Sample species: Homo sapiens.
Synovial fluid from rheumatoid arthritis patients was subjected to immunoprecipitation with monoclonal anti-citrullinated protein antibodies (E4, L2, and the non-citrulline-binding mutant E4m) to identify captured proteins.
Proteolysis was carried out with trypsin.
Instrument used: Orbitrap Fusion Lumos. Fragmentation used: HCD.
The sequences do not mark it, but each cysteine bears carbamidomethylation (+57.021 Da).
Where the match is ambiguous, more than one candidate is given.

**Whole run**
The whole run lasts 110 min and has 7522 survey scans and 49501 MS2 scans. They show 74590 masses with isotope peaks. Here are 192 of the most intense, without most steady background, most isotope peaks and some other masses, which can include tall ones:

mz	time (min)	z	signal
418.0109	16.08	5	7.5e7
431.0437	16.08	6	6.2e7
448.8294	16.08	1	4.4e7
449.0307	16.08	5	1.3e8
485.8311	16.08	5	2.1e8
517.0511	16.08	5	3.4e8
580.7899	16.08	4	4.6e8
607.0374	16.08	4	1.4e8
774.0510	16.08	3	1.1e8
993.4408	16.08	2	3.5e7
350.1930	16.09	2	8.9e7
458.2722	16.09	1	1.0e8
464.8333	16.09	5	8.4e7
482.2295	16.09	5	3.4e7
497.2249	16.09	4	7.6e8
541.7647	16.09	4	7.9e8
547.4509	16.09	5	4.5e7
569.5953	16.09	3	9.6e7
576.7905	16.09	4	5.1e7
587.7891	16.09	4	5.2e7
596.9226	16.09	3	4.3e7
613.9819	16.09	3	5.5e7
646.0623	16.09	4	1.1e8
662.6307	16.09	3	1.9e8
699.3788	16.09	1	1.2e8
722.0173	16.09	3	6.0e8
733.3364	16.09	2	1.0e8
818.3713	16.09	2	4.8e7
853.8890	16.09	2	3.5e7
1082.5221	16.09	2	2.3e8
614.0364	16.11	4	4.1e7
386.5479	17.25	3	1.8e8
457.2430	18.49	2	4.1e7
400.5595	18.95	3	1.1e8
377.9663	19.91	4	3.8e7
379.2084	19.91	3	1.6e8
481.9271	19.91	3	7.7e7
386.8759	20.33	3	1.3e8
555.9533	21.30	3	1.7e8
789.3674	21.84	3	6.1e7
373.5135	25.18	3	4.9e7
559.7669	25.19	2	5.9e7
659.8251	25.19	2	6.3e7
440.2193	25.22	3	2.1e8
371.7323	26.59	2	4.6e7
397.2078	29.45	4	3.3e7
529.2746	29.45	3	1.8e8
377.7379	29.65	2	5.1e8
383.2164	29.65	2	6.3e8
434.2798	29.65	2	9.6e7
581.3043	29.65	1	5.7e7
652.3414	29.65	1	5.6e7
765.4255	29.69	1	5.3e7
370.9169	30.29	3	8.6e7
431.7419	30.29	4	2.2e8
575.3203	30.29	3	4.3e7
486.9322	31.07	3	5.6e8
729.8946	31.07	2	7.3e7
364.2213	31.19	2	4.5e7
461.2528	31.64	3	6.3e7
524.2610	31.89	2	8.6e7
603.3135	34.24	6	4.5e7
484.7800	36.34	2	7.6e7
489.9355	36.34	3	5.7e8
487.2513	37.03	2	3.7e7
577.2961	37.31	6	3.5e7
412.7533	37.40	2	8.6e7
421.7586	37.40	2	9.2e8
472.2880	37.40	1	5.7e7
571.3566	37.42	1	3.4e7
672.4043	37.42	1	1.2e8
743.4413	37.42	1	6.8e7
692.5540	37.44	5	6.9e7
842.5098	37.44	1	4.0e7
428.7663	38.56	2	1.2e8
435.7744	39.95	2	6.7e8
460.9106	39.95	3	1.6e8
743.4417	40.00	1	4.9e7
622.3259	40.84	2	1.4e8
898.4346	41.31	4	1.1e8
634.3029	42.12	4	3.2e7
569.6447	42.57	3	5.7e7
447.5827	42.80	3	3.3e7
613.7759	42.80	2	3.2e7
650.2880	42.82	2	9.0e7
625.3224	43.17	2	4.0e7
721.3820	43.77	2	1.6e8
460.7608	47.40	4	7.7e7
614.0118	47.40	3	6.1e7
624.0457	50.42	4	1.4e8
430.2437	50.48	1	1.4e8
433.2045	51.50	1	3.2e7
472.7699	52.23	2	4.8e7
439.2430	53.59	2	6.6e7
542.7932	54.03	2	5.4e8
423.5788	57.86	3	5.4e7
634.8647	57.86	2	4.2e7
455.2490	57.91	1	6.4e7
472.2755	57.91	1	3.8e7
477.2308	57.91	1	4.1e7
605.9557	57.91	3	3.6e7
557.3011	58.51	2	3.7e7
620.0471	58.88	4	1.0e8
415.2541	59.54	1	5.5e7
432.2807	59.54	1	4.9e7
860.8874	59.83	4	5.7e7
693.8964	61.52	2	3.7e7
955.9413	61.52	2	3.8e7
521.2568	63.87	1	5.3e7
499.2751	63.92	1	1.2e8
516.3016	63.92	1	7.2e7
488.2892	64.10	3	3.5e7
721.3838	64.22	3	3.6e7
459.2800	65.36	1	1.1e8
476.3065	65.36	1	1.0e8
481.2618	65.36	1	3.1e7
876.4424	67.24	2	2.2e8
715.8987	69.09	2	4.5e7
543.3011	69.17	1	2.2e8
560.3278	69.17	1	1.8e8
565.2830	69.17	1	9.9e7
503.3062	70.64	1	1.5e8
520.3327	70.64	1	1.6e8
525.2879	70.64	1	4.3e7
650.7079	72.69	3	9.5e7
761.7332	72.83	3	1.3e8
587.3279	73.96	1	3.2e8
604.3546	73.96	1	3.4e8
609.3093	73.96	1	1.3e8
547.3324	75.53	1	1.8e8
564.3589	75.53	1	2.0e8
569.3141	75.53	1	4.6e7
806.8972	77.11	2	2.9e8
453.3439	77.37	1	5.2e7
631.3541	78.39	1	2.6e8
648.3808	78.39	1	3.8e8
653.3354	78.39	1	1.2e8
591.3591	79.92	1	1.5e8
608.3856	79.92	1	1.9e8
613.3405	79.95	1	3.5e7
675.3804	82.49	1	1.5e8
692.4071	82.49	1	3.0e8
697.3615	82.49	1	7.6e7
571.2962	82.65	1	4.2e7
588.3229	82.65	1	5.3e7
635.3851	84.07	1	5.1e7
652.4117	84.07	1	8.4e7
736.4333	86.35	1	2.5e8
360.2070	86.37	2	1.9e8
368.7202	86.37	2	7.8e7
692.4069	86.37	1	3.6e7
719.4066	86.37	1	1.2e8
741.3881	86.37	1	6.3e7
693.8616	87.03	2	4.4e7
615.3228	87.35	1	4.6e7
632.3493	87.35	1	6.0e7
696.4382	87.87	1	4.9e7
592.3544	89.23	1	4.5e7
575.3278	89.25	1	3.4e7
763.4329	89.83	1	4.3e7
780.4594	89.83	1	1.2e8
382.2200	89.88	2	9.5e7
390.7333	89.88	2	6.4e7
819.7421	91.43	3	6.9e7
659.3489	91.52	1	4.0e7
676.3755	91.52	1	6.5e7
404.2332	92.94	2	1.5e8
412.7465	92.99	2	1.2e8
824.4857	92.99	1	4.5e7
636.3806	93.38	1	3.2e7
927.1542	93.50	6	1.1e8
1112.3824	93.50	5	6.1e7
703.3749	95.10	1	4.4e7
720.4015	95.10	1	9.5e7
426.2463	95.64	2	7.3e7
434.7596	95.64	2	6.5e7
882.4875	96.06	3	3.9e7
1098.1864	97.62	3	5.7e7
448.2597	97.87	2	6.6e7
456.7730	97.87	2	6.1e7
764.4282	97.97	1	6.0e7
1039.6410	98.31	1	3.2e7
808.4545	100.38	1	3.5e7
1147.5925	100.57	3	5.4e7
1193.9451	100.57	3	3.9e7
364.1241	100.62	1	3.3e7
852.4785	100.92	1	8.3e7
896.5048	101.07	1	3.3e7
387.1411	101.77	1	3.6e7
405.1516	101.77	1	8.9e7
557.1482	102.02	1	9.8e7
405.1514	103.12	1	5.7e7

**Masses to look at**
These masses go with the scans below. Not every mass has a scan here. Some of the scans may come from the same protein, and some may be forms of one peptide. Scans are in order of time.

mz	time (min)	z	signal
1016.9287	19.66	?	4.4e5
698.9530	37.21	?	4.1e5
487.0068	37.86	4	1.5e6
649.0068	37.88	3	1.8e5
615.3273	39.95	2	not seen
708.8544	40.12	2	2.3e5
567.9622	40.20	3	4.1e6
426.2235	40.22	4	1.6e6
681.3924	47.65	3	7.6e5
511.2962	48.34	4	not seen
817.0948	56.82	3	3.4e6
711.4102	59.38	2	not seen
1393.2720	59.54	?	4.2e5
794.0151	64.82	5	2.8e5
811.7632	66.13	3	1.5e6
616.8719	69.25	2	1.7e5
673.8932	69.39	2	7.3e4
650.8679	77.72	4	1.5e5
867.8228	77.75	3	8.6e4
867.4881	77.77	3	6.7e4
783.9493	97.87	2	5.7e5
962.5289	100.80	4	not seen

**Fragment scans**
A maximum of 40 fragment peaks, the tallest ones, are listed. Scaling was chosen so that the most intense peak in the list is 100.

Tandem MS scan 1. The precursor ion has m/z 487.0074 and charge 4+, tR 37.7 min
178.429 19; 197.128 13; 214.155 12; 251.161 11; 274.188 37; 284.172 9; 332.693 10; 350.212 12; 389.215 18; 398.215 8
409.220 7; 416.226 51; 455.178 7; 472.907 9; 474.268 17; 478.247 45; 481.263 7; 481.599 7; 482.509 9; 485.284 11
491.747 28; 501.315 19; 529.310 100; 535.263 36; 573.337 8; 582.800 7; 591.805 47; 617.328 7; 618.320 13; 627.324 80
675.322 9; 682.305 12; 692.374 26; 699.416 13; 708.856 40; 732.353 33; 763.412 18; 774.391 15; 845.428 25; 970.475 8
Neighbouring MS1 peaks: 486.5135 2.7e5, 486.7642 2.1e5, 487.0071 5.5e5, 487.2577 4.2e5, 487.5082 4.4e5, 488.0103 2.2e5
Top candidate: SRATLYALSHAVNNYHK
Estimated probability: 0.99
Runners-up: nothing close
Annotated peaks: y2 284.172, b4-H2O 398.215, internal ALSH 409.220, b4 416.226, y12+++ 472.907, parent-H2O++++ 482.509, y8++ 491.747, a5 501.315, b5 529.310, y9++ 535.263, y10-H2O++ 582.800, y10++ 591.805, y11-H2O++ 618.320, y11++ 627.324, y5 675.322, b6 692.374, y12++ 708.856, b7 763.412, y6 774.391, y7 845.428

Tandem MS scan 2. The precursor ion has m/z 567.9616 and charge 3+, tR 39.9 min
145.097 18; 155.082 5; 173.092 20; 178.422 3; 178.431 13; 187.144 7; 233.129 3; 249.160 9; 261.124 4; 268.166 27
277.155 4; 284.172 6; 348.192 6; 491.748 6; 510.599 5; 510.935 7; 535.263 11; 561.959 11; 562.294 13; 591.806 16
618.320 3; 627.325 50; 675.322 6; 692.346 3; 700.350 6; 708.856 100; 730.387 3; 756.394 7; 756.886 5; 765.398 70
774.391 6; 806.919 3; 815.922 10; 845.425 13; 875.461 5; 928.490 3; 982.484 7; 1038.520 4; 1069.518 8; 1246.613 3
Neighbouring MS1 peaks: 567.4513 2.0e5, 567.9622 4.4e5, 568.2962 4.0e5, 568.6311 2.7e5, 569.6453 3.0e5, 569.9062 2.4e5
Relative to scan 1, the neutral mass is about 243.14 Da lighter. The peaks in common include scan 1's y5, y6, y7, y8++, y9++, y10++, y11++ and y12++. Moved by the same mass: that scan's b4 to 173.092 (b2 here).
Top candidate: ATLYALSHAVNNYHK
Estimated probability: 0.99
Runners-up: nothing close
Annotated peaks: a2 145.097, b2-H2O 155.082, b2 173.092, internal LY-CO 249.160, b3-H2O 268.166, internal LY 277.155, y2 284.172, internal LYA 348.192, y8++ 491.748, y13+++ 510.599, y13+++ isotope 510.935, y9++ 535.263, parent-H2O+++ 561.959, parent-H2O+++ isotope 562.294, y10++ 591.806, y11-H2O++ 618.320, y11++ 627.325, y5 675.322, y12-NH3++ 700.350, y12++ 708.856, y13-H2O++ 756.394, y13-NH3++ 756.886, y13++ 765.398, y6 774.391, y14-H2O++ 806.919, y14++ 815.922, y7 845.425, b9 928.490, y8 982.484, y9 1069.518

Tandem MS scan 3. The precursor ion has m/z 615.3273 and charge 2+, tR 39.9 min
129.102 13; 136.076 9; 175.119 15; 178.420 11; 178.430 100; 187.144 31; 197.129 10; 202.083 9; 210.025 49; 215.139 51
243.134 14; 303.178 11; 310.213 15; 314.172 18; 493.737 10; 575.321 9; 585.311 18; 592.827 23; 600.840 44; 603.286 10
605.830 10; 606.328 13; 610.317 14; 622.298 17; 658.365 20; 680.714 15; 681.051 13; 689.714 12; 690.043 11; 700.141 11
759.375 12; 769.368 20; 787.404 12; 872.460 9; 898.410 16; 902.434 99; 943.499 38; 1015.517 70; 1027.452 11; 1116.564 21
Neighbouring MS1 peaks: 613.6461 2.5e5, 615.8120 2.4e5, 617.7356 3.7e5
Top candidate: LTIS[+27.9949]EQNIQR
Estimated probability: 0.90
Runners-up: nothing close
Annotated peaks: y1 175.119, a2 187.144, b2-H2O 197.129, b2 215.139, y2 303.178, b3-H2O 310.213, parent-H2O++ 606.328, y5 658.365, y6 787.404, y7 902.434, y8 1015.517, y9 1116.564

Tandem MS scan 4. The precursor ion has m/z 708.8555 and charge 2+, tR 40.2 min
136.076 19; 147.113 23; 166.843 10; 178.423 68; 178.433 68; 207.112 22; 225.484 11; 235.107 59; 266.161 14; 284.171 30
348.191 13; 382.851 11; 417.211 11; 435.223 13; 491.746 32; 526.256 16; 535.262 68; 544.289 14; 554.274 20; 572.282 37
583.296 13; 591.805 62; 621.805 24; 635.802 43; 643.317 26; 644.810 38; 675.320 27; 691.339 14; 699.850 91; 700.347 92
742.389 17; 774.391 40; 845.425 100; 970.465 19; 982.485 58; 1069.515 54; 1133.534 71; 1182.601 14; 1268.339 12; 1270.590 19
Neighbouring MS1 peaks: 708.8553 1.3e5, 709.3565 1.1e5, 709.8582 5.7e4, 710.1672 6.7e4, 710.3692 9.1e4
Relative to scan 2, this peptide measures about 285.17 Da lighter. Recurring here: scan 2's y5, y6, y7, y8, y8++, y9, y9++ and y10++. Shifted by that mass: that scan's b9 to 643.317 (b6 here).
Top candidate: YALSHAVNNYHK
Estimated probability: 0.99
Runners-up: nothing close
Annotated peaks: imm Y 136.076, y1 147.113, a2 207.112, b2 235.107, y2-H2O 266.161, y2 284.171, b3 348.191, b4-H2O 417.211, b4 435.223, y8++ 491.746, y9-H2O++ 526.256, y9++ 535.262, a5 544.289, b5-H2O 554.274, b5 572.282, y10-NH3++ 583.296, y10++ 591.805, b11++ 635.802, b6 643.317, y5 675.320, parent-H2O++ 699.850, parent-NH3++ 700.347, b7 742.389, y6 774.391, y7 845.425, b9 970.465, y8 982.485, y9 1069.515, b10 1133.534, y10 1182.601, b11 1270.590

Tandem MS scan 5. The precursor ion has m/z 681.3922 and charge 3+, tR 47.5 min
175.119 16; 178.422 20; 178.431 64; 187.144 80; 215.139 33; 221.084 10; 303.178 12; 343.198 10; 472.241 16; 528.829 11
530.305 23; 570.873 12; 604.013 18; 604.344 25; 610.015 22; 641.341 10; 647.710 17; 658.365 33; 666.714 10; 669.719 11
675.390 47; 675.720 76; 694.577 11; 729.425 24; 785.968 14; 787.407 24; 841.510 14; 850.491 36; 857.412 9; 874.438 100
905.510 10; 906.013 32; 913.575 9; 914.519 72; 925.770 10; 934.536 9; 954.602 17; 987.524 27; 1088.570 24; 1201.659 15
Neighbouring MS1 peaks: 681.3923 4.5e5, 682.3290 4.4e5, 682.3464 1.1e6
Relative to scan 3, the neutral mass is about 812.51 Da heavier. The peaks in common include scan 3's y1, y2, y5 and y6.
Top candidate: TLQELKKLTISEQNIQR
Estimated probability: 0.99
Runners-up: nothing close
Annotated peaks: y1 175.119, a2 187.144, b2 215.139, y2 303.178, b3 343.198, b4 472.241, y4 530.305, y15+++ 610.015, y5-NH3 641.341, y16+++ 647.710, y5 658.365, parent-H2O+++ 675.390, parent-NH3+++ 675.720, y12++ 729.425, y13++ 785.968, y6 787.407, b7 841.510, y14++ 850.491, y7-NH3 857.412, y7 874.438, y15-H2O++ 905.510, y15-NH3++ 906.013, y15++ 914.519, b16++ 934.536, b8 954.602, y8 987.524, y9 1088.570, y10 1201.659

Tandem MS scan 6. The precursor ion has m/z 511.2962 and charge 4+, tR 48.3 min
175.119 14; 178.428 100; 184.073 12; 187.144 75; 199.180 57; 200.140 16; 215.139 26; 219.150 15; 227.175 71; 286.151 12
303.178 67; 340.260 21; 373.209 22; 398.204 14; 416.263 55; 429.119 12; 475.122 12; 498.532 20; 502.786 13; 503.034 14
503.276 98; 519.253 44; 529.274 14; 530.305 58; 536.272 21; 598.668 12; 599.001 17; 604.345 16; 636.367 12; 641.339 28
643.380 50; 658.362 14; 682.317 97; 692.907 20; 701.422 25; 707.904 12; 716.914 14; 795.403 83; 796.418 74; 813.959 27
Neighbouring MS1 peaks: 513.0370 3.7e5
The same neutral mass as scan 5, at another charge. The peaks in common include that scan's b2, y1, y2, y4 and y5.
Top candidate: TLQELKKLTISEQNIQR
Estimated probability: 0.90
Runners-up: nothing close
Annotated peaks: y1 175.119, a2 187.144, b2 215.139, y2-NH3 286.151, y2 303.178, y3 416.263, y4 530.305, y9-NH3++ 536.272, y5-NH3 641.339, y5 658.362, b12++ 692.907, b14++ 813.959

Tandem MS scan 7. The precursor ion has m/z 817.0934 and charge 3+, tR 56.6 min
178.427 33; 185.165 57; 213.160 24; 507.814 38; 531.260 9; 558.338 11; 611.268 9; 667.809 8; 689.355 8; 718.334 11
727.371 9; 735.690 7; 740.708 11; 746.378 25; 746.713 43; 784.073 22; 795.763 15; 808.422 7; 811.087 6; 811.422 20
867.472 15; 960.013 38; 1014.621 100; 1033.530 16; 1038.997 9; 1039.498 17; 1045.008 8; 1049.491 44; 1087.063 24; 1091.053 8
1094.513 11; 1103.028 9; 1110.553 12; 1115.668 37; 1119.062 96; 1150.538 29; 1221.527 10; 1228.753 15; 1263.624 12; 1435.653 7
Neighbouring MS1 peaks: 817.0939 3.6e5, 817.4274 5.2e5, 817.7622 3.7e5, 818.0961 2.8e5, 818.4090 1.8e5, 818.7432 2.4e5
Top candidate: VIGNM[+15.9949]GQTM[+15.9949]EQLTPELKSSILK
Estimated probability: 0.90
Runners-up: nothing close
Annotated peaks: a2 185.165, b2 213.160, y9++ 507.814, b5 531.260, y10++ 558.338, y19+++ 727.371, y20+++ 746.378, y20+++ isotope 746.713, y21+++ 784.073, parent-CH4SO+++ 795.763, parent-H2O+++ 811.087, parent-NH3+++ 811.422, y15++ 867.472, y17++ 960.013, y9 1014.621, y18++ 1033.530, b19++ 1038.997, b19++ isotope 1039.498, y20-CH4SO++ 1087.063, y20-NH3++ 1110.553, y10 1115.668, y20++ 1119.062, b11 1221.527, y11 1228.753, b13 1435.653

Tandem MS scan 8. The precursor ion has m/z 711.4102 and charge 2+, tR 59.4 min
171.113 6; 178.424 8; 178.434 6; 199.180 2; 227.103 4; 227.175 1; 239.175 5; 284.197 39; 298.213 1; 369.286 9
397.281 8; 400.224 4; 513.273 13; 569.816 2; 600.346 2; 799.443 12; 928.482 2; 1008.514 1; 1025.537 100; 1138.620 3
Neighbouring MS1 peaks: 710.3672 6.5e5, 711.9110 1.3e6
Top candidate: VALIPEPSAQQLR
Estimated probability: 0.90
Runners-up: nothing close
Annotated peaks: b2 171.113, internal LI-CO 199.180, internal PE 227.103, internal LI 227.175, b3 284.197, internal ALI 298.213, a4 369.286, b4 397.281, y7++ 400.224, y9++ 513.273, y10++ 569.816, y7 799.443, y8 928.482, y9-NH3 1008.514, y9 1025.537, y10 1138.620

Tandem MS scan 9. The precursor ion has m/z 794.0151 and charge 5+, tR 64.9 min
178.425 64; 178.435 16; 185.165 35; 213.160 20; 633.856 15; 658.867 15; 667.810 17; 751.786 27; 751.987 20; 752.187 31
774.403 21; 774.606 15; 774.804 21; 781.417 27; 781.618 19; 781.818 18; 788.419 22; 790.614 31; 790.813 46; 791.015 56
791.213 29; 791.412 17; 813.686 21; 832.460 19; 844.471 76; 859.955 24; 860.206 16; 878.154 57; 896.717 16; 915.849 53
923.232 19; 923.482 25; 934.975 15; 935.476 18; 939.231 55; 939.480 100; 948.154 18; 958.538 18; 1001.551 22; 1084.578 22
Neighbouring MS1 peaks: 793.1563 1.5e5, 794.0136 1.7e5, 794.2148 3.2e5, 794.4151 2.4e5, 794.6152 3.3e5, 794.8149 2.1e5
Top candidate: VIGNMGQTM[+31.9898]EQLTPELKSSILKCVQSTKPSLM[+15.9949]IQK
Estimated probability: 0.20
Runners-up: VIGNM[+31.9898]GQTMEQLTPELKSSILKCVQSTKPSLM[+15.9949]IQK (0.15)
These differ only in where the modification sits.
Annotated peaks for the leading candidate: a2 185.165, b2 213.160, parent-NH3^5 790.614, parent-NH3^5 isotope 790.813, parent-NH3^5 2nd isotope 791.015, parent-NH3^5 3rd isotope 791.213, y7 832.460, y22+++ 844.471, y23+++ 878.154, y24+++ 915.849, y25+++ 958.538, y26+++ 1001.551

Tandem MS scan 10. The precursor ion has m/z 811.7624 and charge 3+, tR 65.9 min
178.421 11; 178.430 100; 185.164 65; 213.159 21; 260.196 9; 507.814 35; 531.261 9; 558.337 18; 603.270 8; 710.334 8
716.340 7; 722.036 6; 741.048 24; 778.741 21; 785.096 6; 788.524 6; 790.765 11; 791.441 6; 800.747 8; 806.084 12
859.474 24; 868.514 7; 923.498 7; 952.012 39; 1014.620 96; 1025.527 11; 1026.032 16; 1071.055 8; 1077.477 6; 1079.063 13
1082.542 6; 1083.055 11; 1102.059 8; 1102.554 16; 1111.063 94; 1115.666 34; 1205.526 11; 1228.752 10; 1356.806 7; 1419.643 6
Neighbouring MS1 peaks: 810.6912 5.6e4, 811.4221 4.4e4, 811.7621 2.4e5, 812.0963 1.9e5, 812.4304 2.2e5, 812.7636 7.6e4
Relative to scan 7, this peptide measures about 15.99 Da lighter. The peaks in common include that scan's b2, b5, y9, y9++, y10, y10++ and y11. Moved by the same mass, divided by the ion's charge: scan 7's b11 to 1205.526, y15++ to 859.474, y17++ to 952.012, y18++ to 1025.527, y19+++ to 722.036.
Top candidate: VIGNM[+15.9949]GQTMEQLTPELKSSILK
Estimated probability: 0.99
Runners-up: nothing close
Annotated peaks: a2 185.164, b2 213.159, y2 260.196, y9++ 507.814, b5 531.261, y10++ 558.337, b7 716.340, y19+++ 722.036, y20+++ 741.048, y21+++ 778.741, y7 788.524, parent-NH3+++ 806.084, y15++ 859.474, y16++ 923.498, y17++ 952.012, y9 1014.620, y18++ 1025.527, y18++ isotope 1026.032, b10 1077.477, y20-CH4SO++ 1079.063, y19++ 1082.542, y20-H2O++ 1102.059, y20-NH3++ 1102.554, y20++ 1111.063, y10 1115.666, b11 1205.526, y11 1228.752, y12 1356.806

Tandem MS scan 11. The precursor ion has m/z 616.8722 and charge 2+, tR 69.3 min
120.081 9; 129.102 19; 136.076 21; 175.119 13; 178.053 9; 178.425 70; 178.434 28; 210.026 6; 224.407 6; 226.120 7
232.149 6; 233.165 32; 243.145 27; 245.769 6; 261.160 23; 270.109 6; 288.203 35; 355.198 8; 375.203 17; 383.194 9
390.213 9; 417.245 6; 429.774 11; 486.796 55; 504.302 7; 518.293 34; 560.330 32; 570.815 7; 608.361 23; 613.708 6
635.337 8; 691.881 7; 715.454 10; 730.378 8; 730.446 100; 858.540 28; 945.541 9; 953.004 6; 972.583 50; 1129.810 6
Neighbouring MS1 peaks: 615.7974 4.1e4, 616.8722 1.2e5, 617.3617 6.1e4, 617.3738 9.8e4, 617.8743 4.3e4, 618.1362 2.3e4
Top candidate: LFNKLVTELR
Estimated probability: 0.99
Runners-up: nothing close
Annotated peaks: imm F 120.081, y1 175.119, a2 233.165, internal NK 243.145, b2 261.160, y2 288.203, b3 375.203, internal FNK 390.213, y3 417.245, y7++ 429.774, y8++ 486.796, y4 518.293, y9++ 560.330, parent-NH3++ 608.361, b6 715.454, y6 730.446, y7 858.540, b8 945.541, y8 972.583

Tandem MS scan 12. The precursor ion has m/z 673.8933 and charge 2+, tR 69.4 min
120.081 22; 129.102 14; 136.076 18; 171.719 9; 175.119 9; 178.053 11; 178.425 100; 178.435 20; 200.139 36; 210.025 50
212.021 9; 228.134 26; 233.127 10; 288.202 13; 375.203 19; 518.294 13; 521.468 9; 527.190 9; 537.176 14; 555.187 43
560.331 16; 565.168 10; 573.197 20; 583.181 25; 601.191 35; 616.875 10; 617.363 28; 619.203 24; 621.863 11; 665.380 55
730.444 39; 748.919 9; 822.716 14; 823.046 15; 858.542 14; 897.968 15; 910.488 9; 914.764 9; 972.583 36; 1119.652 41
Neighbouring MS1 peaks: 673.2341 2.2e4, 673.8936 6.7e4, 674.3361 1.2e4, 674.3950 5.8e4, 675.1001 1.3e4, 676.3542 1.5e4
Compared with scan 11, this peptide measures about 114.04 Da heavier. The peaks in common include scan 11's y1, y2, y4, y6, y7, y8 and y9++. Shifted by that mass: scan 11's b2 to 375.203 (b3 here).
Top candidate: NLFNKLVTELR
Estimated probability: 0.99
Runners-up: nothing close
Annotated peaks: imm F 120.081, y1 175.119, a2 200.139, b2 228.134, y2 288.202, b3 375.203, y4 518.294, y9++ 560.331, y10++ 616.875, y5 617.363, parent-NH3++ 665.380, y6 730.444, y7 858.542, y8 972.583, y9 1119.652

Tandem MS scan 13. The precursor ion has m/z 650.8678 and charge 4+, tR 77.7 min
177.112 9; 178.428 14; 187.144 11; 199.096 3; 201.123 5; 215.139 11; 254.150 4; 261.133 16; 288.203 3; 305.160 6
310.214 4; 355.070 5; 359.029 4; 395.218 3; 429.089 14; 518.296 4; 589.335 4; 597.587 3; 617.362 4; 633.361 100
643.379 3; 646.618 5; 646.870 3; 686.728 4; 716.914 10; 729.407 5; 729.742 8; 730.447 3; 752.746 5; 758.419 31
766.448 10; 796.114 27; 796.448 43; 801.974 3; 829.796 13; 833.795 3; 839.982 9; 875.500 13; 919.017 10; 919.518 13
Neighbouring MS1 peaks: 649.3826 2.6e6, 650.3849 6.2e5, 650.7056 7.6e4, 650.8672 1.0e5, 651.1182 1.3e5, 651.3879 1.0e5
Against scan 12, this peptide measures about 1253.67 Da heavier. Shared peaks include that scan's y2, y4, y5 and y6.
Top candidate: LTISEQNIQRANLFNKLVTELR
Estimated probability: 0.90
Runners-up: nothing close
Annotated peaks: a2 187.144, b2 215.139, y2 288.203, b3-H2O 310.214, y4 518.296, y5 617.362, parent-NH3++++ 646.618, parent-NH3++++ isotope 646.870, y18+++ 729.407, y18+++ isotope 729.742, y6 730.447, y19+++ 758.419, y20+++ 796.114, y20+++ isotope 796.448, y21+++ 829.796

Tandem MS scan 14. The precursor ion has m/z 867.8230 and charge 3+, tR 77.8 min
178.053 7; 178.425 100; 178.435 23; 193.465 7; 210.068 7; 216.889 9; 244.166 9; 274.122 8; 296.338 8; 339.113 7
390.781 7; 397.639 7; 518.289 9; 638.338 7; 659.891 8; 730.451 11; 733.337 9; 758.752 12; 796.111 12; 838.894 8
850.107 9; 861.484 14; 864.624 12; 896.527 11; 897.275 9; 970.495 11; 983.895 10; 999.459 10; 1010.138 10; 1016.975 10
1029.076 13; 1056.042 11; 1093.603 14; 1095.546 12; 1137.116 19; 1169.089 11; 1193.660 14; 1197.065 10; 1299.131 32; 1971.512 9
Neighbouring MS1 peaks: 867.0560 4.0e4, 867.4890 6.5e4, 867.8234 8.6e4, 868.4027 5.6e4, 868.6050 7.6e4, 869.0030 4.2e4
Top candidate: LTISEQNIQRANLFNKLVTELR picked at isotope +1
Estimated probability: 0.90
Runners-up: nothing close
Annotated peaks: y4 518.289, y6 730.451, y20+++ 796.111, parent-H2O+++ 861.484, y17++ 1029.076, y18++ 1093.603, y19++ 1137.116, y20++ 1193.660

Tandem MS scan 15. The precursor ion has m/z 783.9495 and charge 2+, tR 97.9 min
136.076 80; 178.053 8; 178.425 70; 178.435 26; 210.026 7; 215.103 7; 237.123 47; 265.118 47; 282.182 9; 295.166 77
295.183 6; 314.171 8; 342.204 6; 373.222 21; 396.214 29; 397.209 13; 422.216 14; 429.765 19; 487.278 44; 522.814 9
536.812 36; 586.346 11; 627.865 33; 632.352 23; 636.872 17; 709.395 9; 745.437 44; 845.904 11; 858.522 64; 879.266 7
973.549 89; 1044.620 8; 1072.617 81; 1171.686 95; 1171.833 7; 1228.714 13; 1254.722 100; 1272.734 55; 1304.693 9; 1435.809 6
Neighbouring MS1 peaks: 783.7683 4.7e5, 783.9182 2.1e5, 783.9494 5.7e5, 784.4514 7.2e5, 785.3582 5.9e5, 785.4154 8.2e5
Top candidate: VHANPLLIDVVTYL
Estimated probability: 0.99
Runners-up: nothing close
Annotated peaks: imm Y 136.076, internal DV 215.103, internal TY-CO 237.123, internal TY 265.118, y2 295.166, internal DVV 314.171, internal LID 342.204, b7++ 373.222, y3 396.214, b4 422.216, b8++ 429.765, b9++ 487.278, b10++ 536.812, b11++ 586.346, b12-H2O++ 627.865, b6 632.352, b12++ 636.872, b13-H2O++ 709.395, b7 745.437, b8 858.522, b9 973.549, a10 1044.620, b10 1072.617, b11 1171.686, b12-H2O 1254.722, b12 1272.734, b13 1435.809

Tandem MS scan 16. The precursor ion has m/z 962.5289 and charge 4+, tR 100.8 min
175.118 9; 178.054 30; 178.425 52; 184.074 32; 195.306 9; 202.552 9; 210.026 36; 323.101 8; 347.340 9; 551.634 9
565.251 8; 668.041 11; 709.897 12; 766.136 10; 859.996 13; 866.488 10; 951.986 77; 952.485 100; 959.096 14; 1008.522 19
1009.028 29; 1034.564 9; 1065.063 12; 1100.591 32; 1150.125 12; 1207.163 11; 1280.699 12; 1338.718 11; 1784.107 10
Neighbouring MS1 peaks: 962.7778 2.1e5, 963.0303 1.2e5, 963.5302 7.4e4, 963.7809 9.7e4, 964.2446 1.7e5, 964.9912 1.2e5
Top candidate: VHANPLLIDVVTYLVALIPEPSAQQLREIFNM[+15.9949]AR
Estimated probability: 0.60
Runners-up: nothing close
Annotated peaks: y1 175.118, b13-NH3++ 709.897, b16++ 859.996, y16++ 951.986, y16++ isotope 952.485, y17++ 1008.522, y17++ isotope 1009.028, y18++ 1065.063, y19++ 1100.591, y20++ 1150.125, y23++ 1338.718

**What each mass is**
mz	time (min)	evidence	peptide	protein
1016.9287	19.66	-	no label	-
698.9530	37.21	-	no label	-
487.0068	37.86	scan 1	SRATLYALSHAVNNYHK	APOB
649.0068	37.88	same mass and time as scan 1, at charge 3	SRATLYALSHAVNNYHK	APOB
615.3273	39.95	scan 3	LTIS[+27.9949]EQNIQR	APOB
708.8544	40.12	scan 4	YALSHAVNNYHK	APOB
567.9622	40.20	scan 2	ATLYALSHAVNNYHK	APOB
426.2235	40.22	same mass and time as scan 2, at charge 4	ATLYALSHAVNNYHK	APOB
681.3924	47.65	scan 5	TLQELKKLTISEQNIQR	APOB
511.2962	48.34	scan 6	TLQELKKLTISEQNIQR	APOB
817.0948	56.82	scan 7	VIGNM[+15.9949]GQTM[+15.9949]EQLTPELKSSILK	APOB
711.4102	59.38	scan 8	VALIPEPSAQQLR	APOB
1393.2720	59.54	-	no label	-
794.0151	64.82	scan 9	VIGNMGQTM[+31.9898]EQLTPELKSSILKCVQSTKPSLM[+15.9949]IQK (only a guess)	APOB, if the peptide is right
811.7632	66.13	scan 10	VIGNM[+15.9949]GQTMEQLTPELKSSILK	APOB
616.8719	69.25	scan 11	LFNKLVTELR	APOB
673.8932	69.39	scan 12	NLFNKLVTELR	APOB
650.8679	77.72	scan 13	LTISEQNIQRANLFNKLVTELR	APOB
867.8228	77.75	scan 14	LTISEQNIQRANLFNKLVTELR picked at isotope +1	APOB
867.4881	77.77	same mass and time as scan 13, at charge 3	LTISEQNIQRANLFNKLVTELR	APOB
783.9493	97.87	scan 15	VHANPLLIDVVTYL	APOB
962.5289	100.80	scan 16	VHANPLLIDVVTYLVALIPEPSAQQLREIFNM[+15.9949]AR (uncertain)	APOB, if the peptide is right

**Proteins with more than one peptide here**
- Scans 1, 2, 3, 4, 5, 6, 7, 8, 10, 11, 12, 13, 14 and 15: 11 peptides of Apolipoprotein B-100 (APOB, P04114). These scans cover residues 328-356, 401-427, 438-454 and 491-512 of its 4563 residues. Scans 9 and 16 may belong here too.